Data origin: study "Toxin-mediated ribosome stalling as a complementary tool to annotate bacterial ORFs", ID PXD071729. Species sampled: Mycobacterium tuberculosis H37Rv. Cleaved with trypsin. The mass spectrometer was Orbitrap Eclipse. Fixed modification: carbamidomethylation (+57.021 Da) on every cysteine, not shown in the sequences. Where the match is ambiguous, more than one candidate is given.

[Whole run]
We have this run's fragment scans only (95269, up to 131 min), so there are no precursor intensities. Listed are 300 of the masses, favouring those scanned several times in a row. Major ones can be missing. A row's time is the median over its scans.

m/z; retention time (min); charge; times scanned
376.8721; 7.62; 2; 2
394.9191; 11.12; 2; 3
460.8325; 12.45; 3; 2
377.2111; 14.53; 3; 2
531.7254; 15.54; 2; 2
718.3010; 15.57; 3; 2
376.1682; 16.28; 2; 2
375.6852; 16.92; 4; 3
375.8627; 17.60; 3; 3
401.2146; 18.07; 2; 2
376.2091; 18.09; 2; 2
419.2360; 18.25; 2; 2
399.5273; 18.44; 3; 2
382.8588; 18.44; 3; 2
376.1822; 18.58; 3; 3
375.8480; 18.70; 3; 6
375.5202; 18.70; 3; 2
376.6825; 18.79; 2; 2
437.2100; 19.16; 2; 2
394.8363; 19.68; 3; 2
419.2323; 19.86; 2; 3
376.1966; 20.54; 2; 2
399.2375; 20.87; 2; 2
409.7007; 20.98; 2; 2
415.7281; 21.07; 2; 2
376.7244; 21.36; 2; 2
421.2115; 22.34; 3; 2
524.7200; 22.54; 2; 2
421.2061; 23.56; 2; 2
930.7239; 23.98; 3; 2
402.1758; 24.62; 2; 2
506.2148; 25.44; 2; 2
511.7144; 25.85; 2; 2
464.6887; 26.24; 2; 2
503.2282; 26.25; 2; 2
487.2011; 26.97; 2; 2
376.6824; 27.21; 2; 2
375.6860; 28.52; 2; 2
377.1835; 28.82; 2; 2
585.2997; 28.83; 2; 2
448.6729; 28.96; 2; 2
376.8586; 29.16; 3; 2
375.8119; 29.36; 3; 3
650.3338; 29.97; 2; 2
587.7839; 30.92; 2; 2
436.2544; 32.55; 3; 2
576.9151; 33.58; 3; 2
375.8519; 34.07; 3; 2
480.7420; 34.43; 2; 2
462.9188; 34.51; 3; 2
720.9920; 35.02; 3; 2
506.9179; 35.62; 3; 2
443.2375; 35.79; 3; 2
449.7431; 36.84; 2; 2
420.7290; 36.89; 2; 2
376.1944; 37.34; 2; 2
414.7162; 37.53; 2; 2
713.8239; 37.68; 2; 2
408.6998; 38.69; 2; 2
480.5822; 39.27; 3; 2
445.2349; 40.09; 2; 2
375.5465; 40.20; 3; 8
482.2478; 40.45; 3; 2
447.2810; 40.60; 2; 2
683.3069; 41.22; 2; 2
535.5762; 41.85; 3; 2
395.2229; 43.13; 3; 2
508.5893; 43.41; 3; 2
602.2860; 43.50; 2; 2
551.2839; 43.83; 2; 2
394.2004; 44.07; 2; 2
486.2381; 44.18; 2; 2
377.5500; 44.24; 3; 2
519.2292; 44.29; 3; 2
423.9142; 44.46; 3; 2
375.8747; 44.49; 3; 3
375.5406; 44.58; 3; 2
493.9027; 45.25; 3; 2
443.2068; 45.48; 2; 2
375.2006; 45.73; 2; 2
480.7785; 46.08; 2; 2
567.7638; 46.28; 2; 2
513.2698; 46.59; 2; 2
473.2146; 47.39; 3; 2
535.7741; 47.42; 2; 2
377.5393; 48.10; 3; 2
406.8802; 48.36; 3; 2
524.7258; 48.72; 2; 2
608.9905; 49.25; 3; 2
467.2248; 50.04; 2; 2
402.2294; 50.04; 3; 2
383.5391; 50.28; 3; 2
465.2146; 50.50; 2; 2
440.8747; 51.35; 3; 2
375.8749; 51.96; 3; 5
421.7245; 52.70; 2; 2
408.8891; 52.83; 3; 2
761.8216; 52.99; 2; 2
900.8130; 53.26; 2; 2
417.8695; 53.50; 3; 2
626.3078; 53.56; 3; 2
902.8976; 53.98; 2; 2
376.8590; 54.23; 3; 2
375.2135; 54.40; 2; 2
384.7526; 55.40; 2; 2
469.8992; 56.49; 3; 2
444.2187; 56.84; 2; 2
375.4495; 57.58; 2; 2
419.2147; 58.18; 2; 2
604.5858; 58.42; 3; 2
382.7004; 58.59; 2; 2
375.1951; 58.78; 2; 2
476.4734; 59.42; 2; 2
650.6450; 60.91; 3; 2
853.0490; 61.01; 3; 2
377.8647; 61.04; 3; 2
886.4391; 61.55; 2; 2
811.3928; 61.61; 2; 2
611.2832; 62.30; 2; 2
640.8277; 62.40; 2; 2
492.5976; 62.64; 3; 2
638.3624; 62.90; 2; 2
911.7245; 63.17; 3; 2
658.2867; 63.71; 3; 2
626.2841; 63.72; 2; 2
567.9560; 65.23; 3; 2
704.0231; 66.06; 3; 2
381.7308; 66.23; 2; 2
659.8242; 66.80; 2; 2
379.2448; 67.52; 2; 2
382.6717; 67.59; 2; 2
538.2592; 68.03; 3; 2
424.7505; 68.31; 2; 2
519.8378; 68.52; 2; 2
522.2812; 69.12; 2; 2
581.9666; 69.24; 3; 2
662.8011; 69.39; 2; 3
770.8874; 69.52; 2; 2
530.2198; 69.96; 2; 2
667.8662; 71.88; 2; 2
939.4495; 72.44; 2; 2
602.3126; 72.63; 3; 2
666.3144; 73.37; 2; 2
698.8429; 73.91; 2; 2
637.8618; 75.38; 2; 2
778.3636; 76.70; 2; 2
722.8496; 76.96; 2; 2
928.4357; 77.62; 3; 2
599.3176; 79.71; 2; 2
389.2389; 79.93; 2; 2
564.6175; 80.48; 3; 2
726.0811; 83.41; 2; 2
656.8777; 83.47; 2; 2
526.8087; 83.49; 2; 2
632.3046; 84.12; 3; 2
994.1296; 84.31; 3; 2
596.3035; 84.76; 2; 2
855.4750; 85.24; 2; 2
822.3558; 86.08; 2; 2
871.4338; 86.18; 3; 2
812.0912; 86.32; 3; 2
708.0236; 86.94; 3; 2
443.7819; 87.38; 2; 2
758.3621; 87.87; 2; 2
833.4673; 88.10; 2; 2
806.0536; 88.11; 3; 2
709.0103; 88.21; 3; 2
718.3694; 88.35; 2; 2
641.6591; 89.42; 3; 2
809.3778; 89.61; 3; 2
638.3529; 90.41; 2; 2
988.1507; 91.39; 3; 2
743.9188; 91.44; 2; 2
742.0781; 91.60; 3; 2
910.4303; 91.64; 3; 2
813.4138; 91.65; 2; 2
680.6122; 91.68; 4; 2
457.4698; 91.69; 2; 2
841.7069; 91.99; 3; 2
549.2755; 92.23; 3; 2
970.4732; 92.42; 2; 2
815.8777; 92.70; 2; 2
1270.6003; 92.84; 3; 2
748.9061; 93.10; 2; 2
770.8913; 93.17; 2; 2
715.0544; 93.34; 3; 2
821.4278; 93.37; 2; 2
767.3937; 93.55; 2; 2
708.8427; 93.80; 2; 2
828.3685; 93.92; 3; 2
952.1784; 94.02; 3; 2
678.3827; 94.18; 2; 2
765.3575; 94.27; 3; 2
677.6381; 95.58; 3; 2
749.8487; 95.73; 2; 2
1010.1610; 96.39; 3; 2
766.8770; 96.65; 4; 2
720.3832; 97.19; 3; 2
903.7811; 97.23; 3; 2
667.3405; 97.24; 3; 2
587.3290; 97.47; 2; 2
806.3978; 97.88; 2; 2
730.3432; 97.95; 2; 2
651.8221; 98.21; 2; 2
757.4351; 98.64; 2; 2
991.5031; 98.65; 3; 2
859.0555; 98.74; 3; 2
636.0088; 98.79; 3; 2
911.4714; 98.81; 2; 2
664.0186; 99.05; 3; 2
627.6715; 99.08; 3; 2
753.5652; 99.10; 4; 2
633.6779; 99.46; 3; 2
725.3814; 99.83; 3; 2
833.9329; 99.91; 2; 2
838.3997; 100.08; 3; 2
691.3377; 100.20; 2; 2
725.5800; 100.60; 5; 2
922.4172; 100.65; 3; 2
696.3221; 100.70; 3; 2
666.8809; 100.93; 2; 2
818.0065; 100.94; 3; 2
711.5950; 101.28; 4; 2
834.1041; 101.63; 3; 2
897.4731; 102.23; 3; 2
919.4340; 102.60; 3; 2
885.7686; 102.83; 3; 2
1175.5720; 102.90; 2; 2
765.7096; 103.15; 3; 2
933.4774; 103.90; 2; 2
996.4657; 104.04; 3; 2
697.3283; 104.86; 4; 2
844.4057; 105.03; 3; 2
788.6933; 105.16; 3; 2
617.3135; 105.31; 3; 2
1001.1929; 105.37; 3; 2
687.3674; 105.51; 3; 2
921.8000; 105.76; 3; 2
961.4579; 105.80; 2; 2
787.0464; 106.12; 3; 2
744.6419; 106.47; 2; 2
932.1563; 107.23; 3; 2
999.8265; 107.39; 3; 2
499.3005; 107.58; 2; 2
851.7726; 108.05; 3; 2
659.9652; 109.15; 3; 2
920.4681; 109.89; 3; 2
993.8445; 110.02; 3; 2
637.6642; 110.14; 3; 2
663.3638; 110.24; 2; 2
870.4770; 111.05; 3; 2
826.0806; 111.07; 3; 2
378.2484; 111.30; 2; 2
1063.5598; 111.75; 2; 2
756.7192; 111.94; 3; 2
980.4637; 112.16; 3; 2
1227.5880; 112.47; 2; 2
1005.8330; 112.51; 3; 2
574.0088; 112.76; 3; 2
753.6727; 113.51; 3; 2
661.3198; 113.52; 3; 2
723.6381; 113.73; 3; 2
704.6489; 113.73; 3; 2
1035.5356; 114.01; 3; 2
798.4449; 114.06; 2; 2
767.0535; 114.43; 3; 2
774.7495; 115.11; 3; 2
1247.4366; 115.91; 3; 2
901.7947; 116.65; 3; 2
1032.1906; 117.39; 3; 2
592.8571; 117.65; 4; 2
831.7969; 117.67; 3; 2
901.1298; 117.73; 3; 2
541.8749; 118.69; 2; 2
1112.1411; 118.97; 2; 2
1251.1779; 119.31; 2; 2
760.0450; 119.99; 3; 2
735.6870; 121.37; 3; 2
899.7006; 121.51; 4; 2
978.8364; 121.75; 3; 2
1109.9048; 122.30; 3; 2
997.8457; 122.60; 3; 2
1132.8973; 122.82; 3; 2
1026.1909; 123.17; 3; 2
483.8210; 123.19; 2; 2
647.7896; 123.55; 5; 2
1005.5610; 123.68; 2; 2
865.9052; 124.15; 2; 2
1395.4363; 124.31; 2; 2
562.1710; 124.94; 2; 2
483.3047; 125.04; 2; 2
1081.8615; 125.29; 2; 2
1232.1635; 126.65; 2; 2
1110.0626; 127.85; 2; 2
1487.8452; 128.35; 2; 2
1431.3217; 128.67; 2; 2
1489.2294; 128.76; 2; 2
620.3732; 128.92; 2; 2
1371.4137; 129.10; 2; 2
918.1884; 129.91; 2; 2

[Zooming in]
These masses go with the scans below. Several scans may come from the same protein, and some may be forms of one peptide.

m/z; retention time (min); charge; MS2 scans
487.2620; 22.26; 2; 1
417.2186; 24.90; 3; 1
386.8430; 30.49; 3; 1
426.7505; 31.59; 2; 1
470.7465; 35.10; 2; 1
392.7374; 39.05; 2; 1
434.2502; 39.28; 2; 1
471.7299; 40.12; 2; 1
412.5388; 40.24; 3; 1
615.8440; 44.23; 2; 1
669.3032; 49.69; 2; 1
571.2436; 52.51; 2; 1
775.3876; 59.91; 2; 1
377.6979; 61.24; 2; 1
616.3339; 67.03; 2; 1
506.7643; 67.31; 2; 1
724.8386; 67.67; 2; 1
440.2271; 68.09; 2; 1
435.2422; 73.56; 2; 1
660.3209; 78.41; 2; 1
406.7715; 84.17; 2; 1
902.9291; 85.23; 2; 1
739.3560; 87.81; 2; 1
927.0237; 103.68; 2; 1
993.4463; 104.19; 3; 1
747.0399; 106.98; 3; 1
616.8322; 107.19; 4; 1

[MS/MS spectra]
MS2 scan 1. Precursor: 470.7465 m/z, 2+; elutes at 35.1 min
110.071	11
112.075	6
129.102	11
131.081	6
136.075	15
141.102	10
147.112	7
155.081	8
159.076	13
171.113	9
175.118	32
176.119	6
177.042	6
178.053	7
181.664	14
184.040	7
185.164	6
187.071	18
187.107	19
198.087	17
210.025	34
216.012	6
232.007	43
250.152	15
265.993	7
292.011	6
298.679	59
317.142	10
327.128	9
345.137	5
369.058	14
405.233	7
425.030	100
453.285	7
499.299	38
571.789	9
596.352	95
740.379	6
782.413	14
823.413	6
Annotated peaks: 175.118 (y1 +R), 499.299 (y5), 250.152 (y5^2), 596.352 (y6 +P), 298.679 (y6^2), 782.413 (y8 +GE), 159.076 (b2 +GT), 345.137 (b4 +GE), 198.087 (b3-H2O), 327.128 (b4-H2O), 131.081 (a2), 155.081 (internal PG), 171.113 (internal GI), 187.071 (internal GE)
Candidates, best first:
1. GTGEPPGIGR: 60%
2. GTGEPPGLGR: 30%
Source protein: Probable carboxylesterase Culp3 (cut3, P9WP39) (or a close relative)

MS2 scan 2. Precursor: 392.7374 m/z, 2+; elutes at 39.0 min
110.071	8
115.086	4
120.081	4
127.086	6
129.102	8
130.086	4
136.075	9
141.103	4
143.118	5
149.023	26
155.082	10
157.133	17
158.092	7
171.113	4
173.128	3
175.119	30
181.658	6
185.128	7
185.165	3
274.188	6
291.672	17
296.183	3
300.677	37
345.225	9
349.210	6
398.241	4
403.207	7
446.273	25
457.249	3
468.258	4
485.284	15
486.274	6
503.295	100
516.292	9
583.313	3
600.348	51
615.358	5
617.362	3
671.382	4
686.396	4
Annotated peaks: 175.119 (y1 +R), 345.225 (y3 +GL), 446.273 (y4 +T), 503.295 (y5 +G), 600.348 (y6 +P), 300.677 (y6^2), 671.382 (y7 +A), 185.128 (b2 +LA), 158.092 (y1-NH3), 485.284 (y5-H2O), 486.274 (y5-NH3), 291.672 (y6-H2O^2), 157.133 (a2), 127.086 (internal PG-CO), 143.118 (internal GL-CO), 155.082 (internal PG), 171.113 (internal GL)
Candidates, best first:
1. LAPGTGLR: 99%
Source protein: DNA integrity scanning protein DisA (disA, P9WNW5)

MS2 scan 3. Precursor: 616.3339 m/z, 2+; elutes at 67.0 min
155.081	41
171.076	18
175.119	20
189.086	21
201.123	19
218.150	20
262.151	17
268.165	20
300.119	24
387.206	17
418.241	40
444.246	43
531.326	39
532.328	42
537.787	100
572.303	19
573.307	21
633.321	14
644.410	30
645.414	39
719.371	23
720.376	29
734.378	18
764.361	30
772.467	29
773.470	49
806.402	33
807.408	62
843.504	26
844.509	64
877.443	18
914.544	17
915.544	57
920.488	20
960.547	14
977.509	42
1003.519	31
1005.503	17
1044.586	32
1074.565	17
Annotated peaks: 175.119 (y1 +R), 262.151 (y2 +S), 418.241 (y4 +GV), 531.326 (y5 +L), 644.410 (y6 +I), 772.467 (y7 +Q), 843.504 (y8 +A), 914.544 (y9 +A), 189.086 (b2 +TS), 171.076 (b2-H2O), 300.119 (b3-H2O)
Candidates, best first:
1. TSEAAQILGVSR: 99%
Source protein: Possible transcriptional regulatory protein (Rv0744c, O53807)
Likely interfering peptide: GTPGLSFGAPEAK (2+, m/z 616.32): 218.150 (y2), 444.246 (y4), 572.303 (y6), 719.371 (y7), 806.402 (y8)

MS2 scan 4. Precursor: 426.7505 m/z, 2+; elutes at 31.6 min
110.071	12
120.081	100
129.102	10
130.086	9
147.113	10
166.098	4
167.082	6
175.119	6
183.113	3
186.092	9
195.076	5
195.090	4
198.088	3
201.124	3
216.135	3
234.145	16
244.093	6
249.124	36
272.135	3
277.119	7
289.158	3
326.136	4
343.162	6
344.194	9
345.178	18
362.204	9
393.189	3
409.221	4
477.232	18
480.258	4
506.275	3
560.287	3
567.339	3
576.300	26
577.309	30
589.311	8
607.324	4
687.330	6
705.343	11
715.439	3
Annotated peaks: no assignments
Candidates, best first: not identified

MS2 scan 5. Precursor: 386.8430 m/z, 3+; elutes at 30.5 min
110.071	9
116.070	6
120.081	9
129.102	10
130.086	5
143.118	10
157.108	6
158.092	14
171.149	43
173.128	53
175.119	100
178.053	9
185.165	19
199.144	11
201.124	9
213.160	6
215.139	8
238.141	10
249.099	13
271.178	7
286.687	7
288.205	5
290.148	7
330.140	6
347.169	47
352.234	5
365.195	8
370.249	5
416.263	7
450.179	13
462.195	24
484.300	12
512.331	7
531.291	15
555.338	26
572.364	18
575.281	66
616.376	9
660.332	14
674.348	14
Annotated peaks: 175.119 (y1 +R), 290.148 (y2 +D), 450.179 (y3 +C), 365.195 (b3 +QHV), 157.108 (y1-H2O), 158.092 (y1-NH3), 249.099 (b2-NH3), 110.071 (Imm-H)
Candidates, best first:
1. QHVVNMCDR: 95%
Source protein: Possible transcriptional regulatory protein (Rv0744c, O53807)

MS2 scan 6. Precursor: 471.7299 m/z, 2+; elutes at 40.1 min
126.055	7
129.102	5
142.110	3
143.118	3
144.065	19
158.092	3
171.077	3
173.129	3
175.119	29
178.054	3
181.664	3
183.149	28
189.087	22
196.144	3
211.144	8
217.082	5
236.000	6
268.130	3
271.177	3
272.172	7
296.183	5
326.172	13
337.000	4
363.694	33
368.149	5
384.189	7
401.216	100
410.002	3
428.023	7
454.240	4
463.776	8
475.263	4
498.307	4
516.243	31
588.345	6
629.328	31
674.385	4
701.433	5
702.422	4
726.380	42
Annotated peaks: 175.119 (y1 +R), 401.216 (y3 +PE), 516.243 (y4 +D), 629.328 (y5 +L), 726.380 (y6 +P), 363.694 (y6^2), 217.082 (b2 +DT), 158.092 (y1-NH3), 384.189 (y3-NH3), 189.087 (a2), 183.149 (internal PL-CO), 211.144 (internal PL), 326.172 (internal PLD)
Candidates, best first:
1. DTPLDPER: 99%
Source protein: Citrate lyase subunit beta-like protein (citE, P9WPE1)

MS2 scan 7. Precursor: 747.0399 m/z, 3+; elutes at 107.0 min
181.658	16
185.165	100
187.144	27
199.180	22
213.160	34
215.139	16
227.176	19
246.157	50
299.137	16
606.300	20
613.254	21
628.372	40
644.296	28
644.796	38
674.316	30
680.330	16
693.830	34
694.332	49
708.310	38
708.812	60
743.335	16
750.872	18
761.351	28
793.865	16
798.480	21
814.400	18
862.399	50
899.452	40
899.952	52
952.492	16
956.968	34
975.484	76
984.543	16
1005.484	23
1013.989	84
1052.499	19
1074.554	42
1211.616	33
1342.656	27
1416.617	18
Annotated peaks: 246.157 (y2 +AR), 674.316 (y6), 761.351 (y7 +S), 862.399 (y8 +T), 975.484 (y9 +L), 1074.554 (y10 +V), 1211.616 (y11 +H), 1342.656 (y12 +M), 814.400 (y15^2 +DAV), 899.452 (y17^2 +GL), 956.968 (y18^2 +D), 1013.989 (y19^2 +N), 213.160 (b2 +VL), 743.335 (y7-H2O), 1005.484 (y19-NH3^2), 185.165 (a2), 187.144 (internal LT-CO), 215.139 (internal LT), 899.952 (y17^2 isotope)
Candidates, best first:
1. VLNDGLDAVMHVLTSPSEDAR: 99%
Source protein: Possible transcriptional regulatory protein (Rv0744c, O53807)

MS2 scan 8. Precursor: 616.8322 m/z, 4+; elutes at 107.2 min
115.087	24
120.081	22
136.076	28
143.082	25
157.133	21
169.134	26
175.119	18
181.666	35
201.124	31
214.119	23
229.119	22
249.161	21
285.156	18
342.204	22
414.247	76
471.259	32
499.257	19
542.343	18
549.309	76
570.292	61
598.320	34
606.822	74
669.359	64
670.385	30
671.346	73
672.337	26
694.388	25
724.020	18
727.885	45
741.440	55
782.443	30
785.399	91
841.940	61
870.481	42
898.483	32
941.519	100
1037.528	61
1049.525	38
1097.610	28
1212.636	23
Annotated peaks: 175.119 (y1 +R), 414.247 (y4 +PAA), 542.343 (y5 +K), 741.440 (y7 +AQ), 870.481 (y8 +E), 941.519 (y9 +A), 471.259 (y9^2), 1097.610 (y11 +GV), 549.309 (y11^2), 1212.636 (y12 +D), 606.822 (y12^2), 671.346 (y13^2 +E), 727.885 (y14^2 +L), 785.399 (y15^2 +D), 841.940 (y16^2 +L), 898.483 (y17^2 +I), 143.082 (b2 +AA), 214.119 (b3 +A), 285.156 (b4 +A), 570.292 (b7 +ADV), 669.359 (b8 +V), 782.443 (b9 +I), 115.087 (a2), 201.124 (internal LD-CO), 229.119 (internal LD), 342.204 (internal ILD)
Candidates, best first:
1. AAAAADVVILDLEDGVAEAQKPAAR: 99%
Source protein: Citrate lyase subunit beta-like protein (citE, P9WPE1)

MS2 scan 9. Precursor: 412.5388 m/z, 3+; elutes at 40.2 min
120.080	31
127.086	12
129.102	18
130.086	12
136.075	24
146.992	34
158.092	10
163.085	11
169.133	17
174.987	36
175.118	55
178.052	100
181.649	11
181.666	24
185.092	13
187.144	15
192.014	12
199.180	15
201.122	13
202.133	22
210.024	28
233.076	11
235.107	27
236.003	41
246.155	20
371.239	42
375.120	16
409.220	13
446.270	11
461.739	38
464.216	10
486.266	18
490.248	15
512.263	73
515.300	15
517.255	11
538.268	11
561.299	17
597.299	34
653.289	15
Annotated peaks: 175.118 (y1 +R), 246.155 (y2 +A), 409.220 (y3 +Y), 538.268 (y4 +E), 653.289 (y5 +D), 461.739 (y7^2 +LR), 512.263 (y8^2 +T), 158.092 (y1-NH3), 185.092 (a2), 371.239 (internal TLR), 486.266 (internal TLRD), 136.075 (Imm-Y)
Candidates, best first:
1. DPTLRDEYAR: 99%
Source protein: DNA primase (dnaG, P9WNW1)

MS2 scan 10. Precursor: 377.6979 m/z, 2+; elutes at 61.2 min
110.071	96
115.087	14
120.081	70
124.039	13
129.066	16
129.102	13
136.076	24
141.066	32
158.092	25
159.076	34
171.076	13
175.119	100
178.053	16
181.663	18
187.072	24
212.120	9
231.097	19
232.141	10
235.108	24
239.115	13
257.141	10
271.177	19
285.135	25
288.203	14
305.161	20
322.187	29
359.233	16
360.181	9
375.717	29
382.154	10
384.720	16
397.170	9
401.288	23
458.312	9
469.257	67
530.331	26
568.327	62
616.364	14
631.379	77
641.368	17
Annotated peaks: no assignments
Candidates, best first: none found

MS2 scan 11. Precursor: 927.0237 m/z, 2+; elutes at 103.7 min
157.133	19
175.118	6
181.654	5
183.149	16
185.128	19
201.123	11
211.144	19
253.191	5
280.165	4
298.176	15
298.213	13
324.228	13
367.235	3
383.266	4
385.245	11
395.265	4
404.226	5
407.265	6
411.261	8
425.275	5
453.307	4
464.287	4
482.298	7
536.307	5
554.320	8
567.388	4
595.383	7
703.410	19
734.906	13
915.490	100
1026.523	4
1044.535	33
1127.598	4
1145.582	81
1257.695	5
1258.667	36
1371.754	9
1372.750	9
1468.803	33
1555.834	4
Annotated peaks: 175.118 (y1 +R), 404.226 (y4 +SAA), 703.410 (y7 +TVV), 915.490 (y9 +PD), 1044.535 (y10 +E), 1145.582 (y11 +T), 1258.667 (y12 +L), 1371.754 (y13 +L), 1468.803 (y14 +P), 734.906 (y14^2), 1555.834 (y15 +S), 185.128 (b2 +AL), 298.213 (b3 +L), 385.245 (b4 +S), 482.298 (b5 +P), 595.383 (b6 +L), 1026.523 (y10-H2O), 367.235 (b4-H2O), 464.287 (b5-H2O), 157.133 (a2), 567.388 (a6), 183.149 (internal PL-CO), 201.123 (internal LS), 211.144 (internal PL), 280.165 (internal LSP-H2O), 298.176 (internal LSP), 324.228 (internal PLL), 411.261 (internal LLSP), 425.275 (internal PLLT), 554.320 (internal PLLTE), 1372.750 (y13 isotope)
Candidates, best first:
1. ALLSPLLTEPDTVVSAAR: 99%
Source protein: Possible transcriptional regulatory protein (Rv0744c, O53807)

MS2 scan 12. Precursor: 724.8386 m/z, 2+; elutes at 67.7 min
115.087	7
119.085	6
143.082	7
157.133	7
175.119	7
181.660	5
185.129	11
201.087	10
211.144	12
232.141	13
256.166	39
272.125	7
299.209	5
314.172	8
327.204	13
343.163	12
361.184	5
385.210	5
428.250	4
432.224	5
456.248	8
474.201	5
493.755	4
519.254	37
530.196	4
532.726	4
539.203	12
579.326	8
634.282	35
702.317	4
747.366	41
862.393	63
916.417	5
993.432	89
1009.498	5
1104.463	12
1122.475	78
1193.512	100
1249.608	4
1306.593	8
Annotated peaks: 175.119 (y1 +R), 232.141 (y2 +G), 361.184 (y3 +E), 432.224 (y4 +A), 519.254 (y5 +S), 634.282 (y6 +D), 747.366 (y7 +L), 862.393 (y8 +D), 993.432 (y9 +M), 1122.475 (y10 +E), 1193.512 (y11 +A), 1306.593 (y12 +I), 143.082 (b2 +AA), 256.166 (b3 +I), 327.204 (b4 +A), 456.248 (b5 +E), 702.317 (b7 +MD), 1104.463 (y10-H2O), 115.087 (a2), 299.209 (a4), 428.250 (a5), 157.133 (internal AI-CO), 185.129 (internal AI), 201.087 (internal AE), 314.172 (internal IAE), 385.210 (internal AIAE)
Candidates, best first:
1. AAIAEMDLDSAEGR: 99%
Source protein: DNA primase (dnaG, P9WNW1)

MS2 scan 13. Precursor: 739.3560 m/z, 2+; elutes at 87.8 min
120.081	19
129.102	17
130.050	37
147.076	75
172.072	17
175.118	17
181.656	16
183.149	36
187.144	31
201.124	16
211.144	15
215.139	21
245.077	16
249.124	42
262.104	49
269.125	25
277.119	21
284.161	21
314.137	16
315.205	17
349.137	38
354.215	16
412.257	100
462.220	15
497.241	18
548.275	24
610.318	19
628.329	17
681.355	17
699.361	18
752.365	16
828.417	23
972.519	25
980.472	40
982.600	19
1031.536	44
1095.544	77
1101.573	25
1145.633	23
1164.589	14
Annotated peaks: 147.076 (y1 +Q), 262.104 (y2 +D), 349.137 (y3 +S), 462.220 (y4 +I), 628.329 (b6), 699.361 (b7 +A), 828.417 (b8 +E), 130.050 (y1-NH3), 245.077 (y2-NH3), 497.241 (b5-H2O), 610.318 (b6-H2O), 681.355 (b7-H2O)
Candidates, best first:
1. EGLSQLAESTISDQ: 99%
Source protein: DNA integrity scanning protein DisA (disA, P9WNW5)

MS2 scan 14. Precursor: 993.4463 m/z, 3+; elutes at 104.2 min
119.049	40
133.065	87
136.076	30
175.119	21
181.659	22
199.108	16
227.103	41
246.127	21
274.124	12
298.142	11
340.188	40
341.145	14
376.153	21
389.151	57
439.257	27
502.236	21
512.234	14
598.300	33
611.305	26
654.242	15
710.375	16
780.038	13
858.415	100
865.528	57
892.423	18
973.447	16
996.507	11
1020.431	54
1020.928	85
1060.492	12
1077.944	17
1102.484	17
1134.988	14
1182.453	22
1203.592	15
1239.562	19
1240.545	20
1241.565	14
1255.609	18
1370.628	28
Annotated peaks: 175.119 (y1 +R), 598.300 (y4 +PYY), 858.415 (y6 +PY), 973.447 (y7 +D), 1102.484 (y8 +E), 1239.562 (y9 +H), 1020.431 (y15^2), 1077.944 (y16^2 +D), 1240.545 (y19^2 +LVL), 611.305 (b6), 710.375 (b7 +V), 340.188 (internal PEL), 376.153 (internal DPY), 439.257 (internal PELV), 654.242 (internal PYDYD), 136.076 (Imm-Y), 1020.928 (y15^2 isotope)
Candidates, best first:
1. VGDPELVLDPYDYDFHEDPYPYYR with an M+1 precursor: 90%
Source protein: Putative cytochrome P450 123 (cyp123, P9WPP5)

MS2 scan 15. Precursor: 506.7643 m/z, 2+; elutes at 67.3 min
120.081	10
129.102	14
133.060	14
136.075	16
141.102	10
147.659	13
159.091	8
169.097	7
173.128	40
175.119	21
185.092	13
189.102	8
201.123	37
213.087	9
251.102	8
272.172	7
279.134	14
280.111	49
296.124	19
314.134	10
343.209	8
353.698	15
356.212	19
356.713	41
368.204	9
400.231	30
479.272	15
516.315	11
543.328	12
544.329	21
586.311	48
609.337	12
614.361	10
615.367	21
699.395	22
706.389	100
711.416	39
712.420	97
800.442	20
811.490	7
Annotated peaks: 175.119 (y1 +R), 400.231 (y3 +PQ), 586.311 (y4 +W), 699.395 (y5 +L), 800.442 (y6 +T), 213.087 (b2 +DP), 314.134 (b3 +T), 296.124 (b3-H2O), 185.092 (a2), 159.091 (Imm-W)
Candidates, best first:
1. DPTLWPQR: 99%
Source protein: DNA primase (dnaG, P9WNW1)
Likely interfering peptide: SLVPASLPAR (2+, m/z 505.80): 201.123 (b2), 343.209 (y3), 543.328 (y5), 614.361 (y6), 711.416 (y7)

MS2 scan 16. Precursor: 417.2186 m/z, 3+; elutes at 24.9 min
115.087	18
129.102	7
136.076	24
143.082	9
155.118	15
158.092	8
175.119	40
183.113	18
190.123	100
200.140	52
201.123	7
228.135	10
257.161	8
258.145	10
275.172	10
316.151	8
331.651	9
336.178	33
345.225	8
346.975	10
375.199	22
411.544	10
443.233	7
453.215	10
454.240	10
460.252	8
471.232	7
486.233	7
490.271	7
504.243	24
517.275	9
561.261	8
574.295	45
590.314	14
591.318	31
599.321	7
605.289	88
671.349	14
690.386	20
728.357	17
Annotated peaks: 175.119 (y1 +R), 345.225 (y3 +VA), 460.252 (y4 +D), 454.240 (y8^2), 471.232 (b5), 453.215 (b8^2 +YRD), 158.092 (y1-NH3), 599.321 (y5-NH3), 443.233 (a5), 411.544 (p-NH3^3), 136.076 (Imm-Y)
Candidates, best first:
1. RADGAYRDVAR: 99%
Source protein: Citrate lyase subunit beta-like protein (citE, P9WPE1)

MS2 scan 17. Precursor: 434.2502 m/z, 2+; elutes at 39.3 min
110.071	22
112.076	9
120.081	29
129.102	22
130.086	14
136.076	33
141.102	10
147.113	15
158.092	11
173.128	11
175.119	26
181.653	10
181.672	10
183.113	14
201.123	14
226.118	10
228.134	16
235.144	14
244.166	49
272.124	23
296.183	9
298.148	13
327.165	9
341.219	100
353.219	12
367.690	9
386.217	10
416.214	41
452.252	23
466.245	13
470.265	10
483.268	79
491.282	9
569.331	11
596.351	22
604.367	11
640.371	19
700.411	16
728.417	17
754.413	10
Annotated peaks: 147.113 (y1 +K), 244.166 (y2 +P), 341.219 (y3 +P), 470.265 (y4 +E), 569.331 (y5 +V), 640.371 (y6 +A), 754.413 (y7 +N), 228.134 (b2 +LN), 129.102 (y1-H2O), 130.086 (y1-NH3), 452.252 (y4-H2O)
Candidates, best first:
1. LNAVEPPK: 99%
Source protein: Conserved hypothetical proline and threonine rich protein (Rv0312, O07239)

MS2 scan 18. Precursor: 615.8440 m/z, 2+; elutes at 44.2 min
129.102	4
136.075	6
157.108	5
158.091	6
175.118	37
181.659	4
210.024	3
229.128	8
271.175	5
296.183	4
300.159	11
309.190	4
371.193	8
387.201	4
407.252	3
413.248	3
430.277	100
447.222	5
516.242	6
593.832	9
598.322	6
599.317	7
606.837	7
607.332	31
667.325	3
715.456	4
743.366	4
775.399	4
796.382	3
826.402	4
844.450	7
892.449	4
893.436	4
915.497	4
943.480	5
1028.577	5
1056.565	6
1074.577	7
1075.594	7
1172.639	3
Annotated peaks: 175.118 (y1 +R), 715.456 (y6), 1074.577 (y9 +TEE), 387.201 (b3 +RTE), 516.242 (b4 +E), 743.366 (b6 +VQ), 943.480 (b8 +TV), 1056.565 (b9 +L), 157.108 (y1-H2O), 158.091 (y1-NH3), 271.175 (y2-NH3), 826.402 (b7-H2O), 1028.577 (a9), 606.837 (p-H2O^2), 607.332 (p-NH3^2)
Candidates, best first:
1. RTEEVQTVLR: 99%
Source protein: Probable oxidoreductase (Rv1257c, Q11061)

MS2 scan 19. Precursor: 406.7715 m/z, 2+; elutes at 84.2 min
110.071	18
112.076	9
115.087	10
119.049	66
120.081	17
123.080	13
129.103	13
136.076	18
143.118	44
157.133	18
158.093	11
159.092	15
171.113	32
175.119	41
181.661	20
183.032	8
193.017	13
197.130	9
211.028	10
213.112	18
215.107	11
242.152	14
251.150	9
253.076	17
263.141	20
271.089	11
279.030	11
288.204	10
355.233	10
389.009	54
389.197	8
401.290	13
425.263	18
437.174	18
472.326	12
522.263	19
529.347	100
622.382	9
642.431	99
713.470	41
Annotated peaks: 175.119 (y1 +R), 288.204 (y2 +L), 401.290 (y3 +L), 472.326 (y4 +A), 529.347 (y5 +G), 642.431 (y6 +L), 713.470 (y7 +A), 171.113 (b2 +VA), 158.093 (y1-NH3), 143.118 (a2), 242.152 (internal ALG), 355.233 (internal LGAL)
Candidates, best first:
1. VALGALLR: 99%
Source protein: Putative cytochrome P450 123 (cyp123, P9WPP5)

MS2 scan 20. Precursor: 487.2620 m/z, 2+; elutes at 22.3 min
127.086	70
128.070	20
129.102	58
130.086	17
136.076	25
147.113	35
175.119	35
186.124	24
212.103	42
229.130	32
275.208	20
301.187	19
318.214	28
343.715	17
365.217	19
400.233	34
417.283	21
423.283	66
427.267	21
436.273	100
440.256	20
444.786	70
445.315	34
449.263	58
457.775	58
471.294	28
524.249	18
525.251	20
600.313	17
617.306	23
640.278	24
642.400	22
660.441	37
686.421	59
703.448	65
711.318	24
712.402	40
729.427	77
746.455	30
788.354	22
Annotated peaks: 175.119 (y1 +R), 229.130 (y2-NH3)
Candidates, best first:
1. RGLDANTAR: 60%
2. another sequence or form: 40%
Source protein: Probable methyltransferase (Rv1523, Q50584), if the peptide is right

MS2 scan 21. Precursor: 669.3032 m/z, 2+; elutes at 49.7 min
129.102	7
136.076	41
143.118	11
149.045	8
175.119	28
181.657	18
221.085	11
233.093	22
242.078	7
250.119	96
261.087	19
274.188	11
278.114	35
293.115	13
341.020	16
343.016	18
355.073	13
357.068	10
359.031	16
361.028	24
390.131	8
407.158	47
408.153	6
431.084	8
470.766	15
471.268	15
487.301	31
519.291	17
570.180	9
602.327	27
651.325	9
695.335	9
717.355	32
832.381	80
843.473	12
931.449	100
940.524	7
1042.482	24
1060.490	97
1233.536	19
Annotated peaks: 175.119 (y1 +R), 274.188 (y2 +V), 487.301 (y4 +NV), 602.327 (y5 +D), 717.355 (y6 +D), 832.381 (y7 +D), 931.449 (y8 +V), 1060.490 (y9 +E), 278.114 (b2 +NY), 407.158 (b3 +E), 1042.482 (y9-H2O), 261.087 (b2-NH3), 390.131 (b3-NH3), 250.119 (a2), 293.115 (internal YE), 136.076 (Imm-Y)
Candidates, best first:
1. NYEVDDDNVVR: 99%
Source protein: Putative cytochrome P450 123 (cyp123, P9WPP5)

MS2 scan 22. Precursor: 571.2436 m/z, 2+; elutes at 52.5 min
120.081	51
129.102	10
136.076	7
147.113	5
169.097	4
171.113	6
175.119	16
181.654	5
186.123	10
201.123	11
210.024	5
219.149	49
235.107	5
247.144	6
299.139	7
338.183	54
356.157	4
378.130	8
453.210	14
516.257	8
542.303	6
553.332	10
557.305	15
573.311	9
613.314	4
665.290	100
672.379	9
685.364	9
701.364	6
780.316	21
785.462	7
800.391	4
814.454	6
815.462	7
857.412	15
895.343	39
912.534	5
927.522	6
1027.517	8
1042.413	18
Annotated peaks: 175.119 (y1 +R), 338.183 (y2 +Y), 453.210 (y3 +D), 665.290 (y5 +PD), 780.316 (y6 +D), 895.343 (y7 +D), 1042.413 (y8 +F), 247.144 (b2 +VF), 219.149 (a2), 378.130 (internal FDD), 120.081 (Imm-F), 136.076 (Imm-Y)
Candidates, best first:
1. VFDDPDDYR: 99%
Source protein: Putative cytochrome P450 123 (cyp123, P9WPP5)

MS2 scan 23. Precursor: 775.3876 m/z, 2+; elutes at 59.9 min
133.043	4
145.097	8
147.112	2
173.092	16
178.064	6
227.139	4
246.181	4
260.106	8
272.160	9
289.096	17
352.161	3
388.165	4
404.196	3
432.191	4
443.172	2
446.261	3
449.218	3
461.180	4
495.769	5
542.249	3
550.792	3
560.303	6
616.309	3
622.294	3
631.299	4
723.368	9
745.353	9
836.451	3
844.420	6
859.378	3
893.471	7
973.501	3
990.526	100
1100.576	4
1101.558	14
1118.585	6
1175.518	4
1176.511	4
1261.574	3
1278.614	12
Annotated peaks: 147.112 (y1 +K), 246.181 (y2 +V), 446.261 (y4 +AE), 560.303 (y5 +N), 723.368 (y6 +Y), 836.451 (y7 +L), 893.471 (y8 +G), 990.526 (y9 +P), 495.769 (y9^2), 1118.585 (y10 +Q), 1278.614 (y11 +C), 173.092 (b2 +TA), 272.160 (b3 +V), 432.191 (b4 +C), 973.501 (y9-NH3), 1100.576 (y10-H2O), 1101.558 (y10-NH3), 550.792 (y10-H2O^2), 631.299 (y11-NH3^2), 145.097 (a2), 404.196 (a4), 260.106 (internal VC), 289.096 (internal CQ), 388.165 (internal VCQ), 443.172 (internal CQPG), 616.309 (internal PGLYNA), 133.043 (Imm-C(cam))
Candidates, best first:
1. TAVCQPGLYNAEVK: 99%
Source protein: Probable oxidoreductase (Rv1257c, Q11061)

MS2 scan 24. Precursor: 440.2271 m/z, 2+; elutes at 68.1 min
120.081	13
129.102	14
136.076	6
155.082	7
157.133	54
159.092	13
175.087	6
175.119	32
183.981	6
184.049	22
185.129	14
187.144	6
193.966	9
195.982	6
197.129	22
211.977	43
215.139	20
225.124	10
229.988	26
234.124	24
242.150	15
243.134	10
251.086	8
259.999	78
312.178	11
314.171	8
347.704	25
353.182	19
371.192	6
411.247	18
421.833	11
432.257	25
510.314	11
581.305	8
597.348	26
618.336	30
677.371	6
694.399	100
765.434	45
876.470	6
Annotated peaks: 175.119 (y1 +R), 432.257 (y4 +AVS), 618.336 (y5 +W), 234.124 (a2), 120.081 (Imm-F), 159.092 (Imm-W)
Candidates, best first:
1. NFWAVSR: 98%
Source protein: Putative cytochrome P450 123 (cyp123, P9WPP5)
Likely interfering peptide: ALELQAPSVVHR (3+, m/z 440.59): 185.129 (b2), 312.178 (y2), 314.171 (b3), 411.247 (y3), 510.314 (y4), 597.348 (y5), 694.399 (y6), 765.434 (y7)

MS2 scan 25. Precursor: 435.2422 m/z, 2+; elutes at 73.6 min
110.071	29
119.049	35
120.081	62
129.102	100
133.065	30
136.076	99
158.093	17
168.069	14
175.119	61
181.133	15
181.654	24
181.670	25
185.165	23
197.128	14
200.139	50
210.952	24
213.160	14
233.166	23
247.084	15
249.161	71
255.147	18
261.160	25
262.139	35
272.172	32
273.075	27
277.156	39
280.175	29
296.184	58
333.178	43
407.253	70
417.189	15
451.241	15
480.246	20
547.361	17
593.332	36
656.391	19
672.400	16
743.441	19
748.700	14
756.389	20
Annotated peaks: 262.139 (y2 +KD), 333.178 (y3 +A), 480.246 (y4 +F), 593.332 (y5 +L), 756.389 (y6 +Y), 277.156 (b2 +IY), 249.161 (a2), 120.081 (Imm-F), 136.076 (Imm-Y)
Candidates, best first:
1. IYLFAKD: 99%
Source protein: Probable methyltransferase (Rv1523, Q50584)

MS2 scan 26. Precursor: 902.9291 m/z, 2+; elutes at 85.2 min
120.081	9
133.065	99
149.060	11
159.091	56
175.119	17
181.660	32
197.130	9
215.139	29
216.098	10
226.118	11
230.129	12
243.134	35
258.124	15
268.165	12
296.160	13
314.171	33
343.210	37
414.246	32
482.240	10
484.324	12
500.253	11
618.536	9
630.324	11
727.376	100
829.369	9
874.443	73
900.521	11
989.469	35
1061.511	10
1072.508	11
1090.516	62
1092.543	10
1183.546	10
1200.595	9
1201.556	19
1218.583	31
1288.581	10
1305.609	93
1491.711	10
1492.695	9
Annotated peaks: 175.119 (y1 +R), 343.210 (y3 +PA), 414.246 (y4 +A), 630.324 (y6 +SE), 727.376 (y7 +P), 874.443 (y8 +F), 989.469 (y9 +D), 1090.516 (y10 +T), 1218.583 (y11 +Q), 1305.609 (y12 +S), 243.134 (b2 +EL), 314.171 (b3 +A), 500.253 (b4 +W), 1072.508 (y10-H2O), 1201.556 (y11-NH3), 1288.581 (y12-NH3), 296.160 (b3-H2O), 482.240 (b4-H2O), 215.139 (a2), 216.098 (internal SQ), 230.129 (internal AW-CO), 258.124 (internal AW), 120.081 (Imm-F), 159.091 (Imm-W)
Candidates, best first:
1. ELAWSQTDFPSEAPAR: 99%
Source protein: Conserved hypothetical proline and threonine rich protein (Rv0312, O07239)

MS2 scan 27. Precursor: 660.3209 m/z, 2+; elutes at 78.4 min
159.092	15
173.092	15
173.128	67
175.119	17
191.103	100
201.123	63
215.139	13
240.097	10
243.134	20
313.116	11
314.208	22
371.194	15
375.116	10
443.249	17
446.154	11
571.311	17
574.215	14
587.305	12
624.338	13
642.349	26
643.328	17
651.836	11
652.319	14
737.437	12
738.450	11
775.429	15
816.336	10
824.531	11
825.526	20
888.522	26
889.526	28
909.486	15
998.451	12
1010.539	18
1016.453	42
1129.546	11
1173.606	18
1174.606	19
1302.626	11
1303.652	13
Annotated peaks: 191.103 (y2 +TA), 201.123 (b2 +SL), 314.208 (b3 +L), 443.249 (b4 +E), 571.311 (b5 +Q), 642.349 (b6 +A), 1016.453 (b10), 1129.546 (b11 +L), 173.092 (y2-H2O), 624.338 (b6-H2O), 998.451 (b10-H2O), 173.128 (a2), 215.139 (internal LT), 243.134 (internal LE), 371.194 (internal LEQ), 375.116 (internal SGDD)
Candidates, best first:
1. SLLEQASGDDLTA: 99%
Source protein: DNA primase (dnaG, P9WNW1)
Likely interfering peptide: VTSNSWEYTGDGHALALR (3+, m/z 659.65): 175.119 (y1), 737.437 (y7), 909.486 (y9), 1010.539 (y10), 1173.606 (y11)

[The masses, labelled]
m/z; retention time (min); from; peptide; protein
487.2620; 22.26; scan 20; RGLDANTAR (uncertain); Probable methyltransferase (Q50584), if the peptide is right
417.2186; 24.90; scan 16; RADGAYRDVAR; citE
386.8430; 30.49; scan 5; QHVVNMCDR; Possible transcriptional regulatory protein (O53807)
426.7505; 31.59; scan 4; unlabelled; -
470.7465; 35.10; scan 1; GTGEPPGIGR (I or L uncertain); cut3 (or a close relative)
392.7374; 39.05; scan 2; LAPGTGLR; disA
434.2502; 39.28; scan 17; LNAVEPPK; Conserved hypothetical proline and threonine rich protein (O07239)
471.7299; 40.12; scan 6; DTPLDPER; citE
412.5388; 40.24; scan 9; DPTLRDEYAR; dnaG
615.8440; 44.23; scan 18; RTEEVQTVLR; Probable oxidoreductase (Q11061)
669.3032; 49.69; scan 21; NYEVDDDNVVR; cyp123
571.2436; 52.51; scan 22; VFDDPDDYR; cyp123
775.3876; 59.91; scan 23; TAVCQPGLYNAEVK; Probable oxidoreductase (Q11061)
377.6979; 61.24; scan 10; unlabelled; -
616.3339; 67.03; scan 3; TSEAAQILGVSR; Possible transcriptional regulatory protein (O53807)
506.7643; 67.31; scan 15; DPTLWPQR; dnaG
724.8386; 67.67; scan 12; AAIAEMDLDSAEGR; dnaG
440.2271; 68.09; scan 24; NFWAVSR; cyp123
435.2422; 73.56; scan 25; IYLFAKD; Probable methyltransferase (Q50584)
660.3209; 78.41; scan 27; SLLEQASGDDLTA; dnaG
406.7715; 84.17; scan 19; VALGALLR; cyp123
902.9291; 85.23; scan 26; ELAWSQTDFPSEAPAR; Conserved hypothetical proline and threonine rich protein (O07239)
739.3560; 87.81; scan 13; EGLSQLAESTISDQ; disA
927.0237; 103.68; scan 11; ALLSPLLTEPDTVVSAAR; Possible transcriptional regulatory protein (O53807)
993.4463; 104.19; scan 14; VGDPELVLDPYDYDFHEDPYPYYR with an M+1 precursor; cyp123
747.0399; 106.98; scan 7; VLNDGLDAVMHVLTSPSEDAR; Possible transcriptional regulatory protein (O53807)
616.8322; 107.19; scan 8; AAAAADVVILDLEDGVAEAQKPAAR; citE

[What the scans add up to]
- Scans 2 and 13: 2 peptides of DNA integrity scanning protein DisA (disA, P9WNW5). These scans cover residues 16-23 and 345-358 of its 358 residues.
- Scans 3, 5, 7 and 11: 4 peptides of Possible transcriptional regulatory protein (Rv0744c, O53807). These scans cover residues 7-27, 67-84 and 110-130 of its 168 residues.
- Scans 6, 8 and 16: 3 peptides of Citrate lyase subunit beta-like protein (citE, P9WPE1). These scans cover residues 24-48, 53-60 and 150-160 of its 273 residues.
- Scans 9, 12, 15 and 27: 4 peptides of DNA primase (dnaG, P9WNW1). These scans cover residues 382-395, 411-420, 481-488 and 627-639 of its 639 residues.
- Scans 14, 19, 21, 22 and 24: 5 peptides of Putative cytochrome P450 123 (cyp123, P9WPP5). These scans cover residues 5-28, 43-49, 323-331, 362-369 and 373-383 of its 402 residues.
- Scans 17 and 26: 2 peptides of Conserved hypothetical proline and threonine rich protein (Rv0312, O07239). These scans cover residues 393-408 and 425-432 of its 620 residues.
- Scans 18 and 23: 2 peptides of Probable oxidoreductase (Rv1257c, Q11061). These scans cover residues 49-58 and 105-118 of its 455 residues.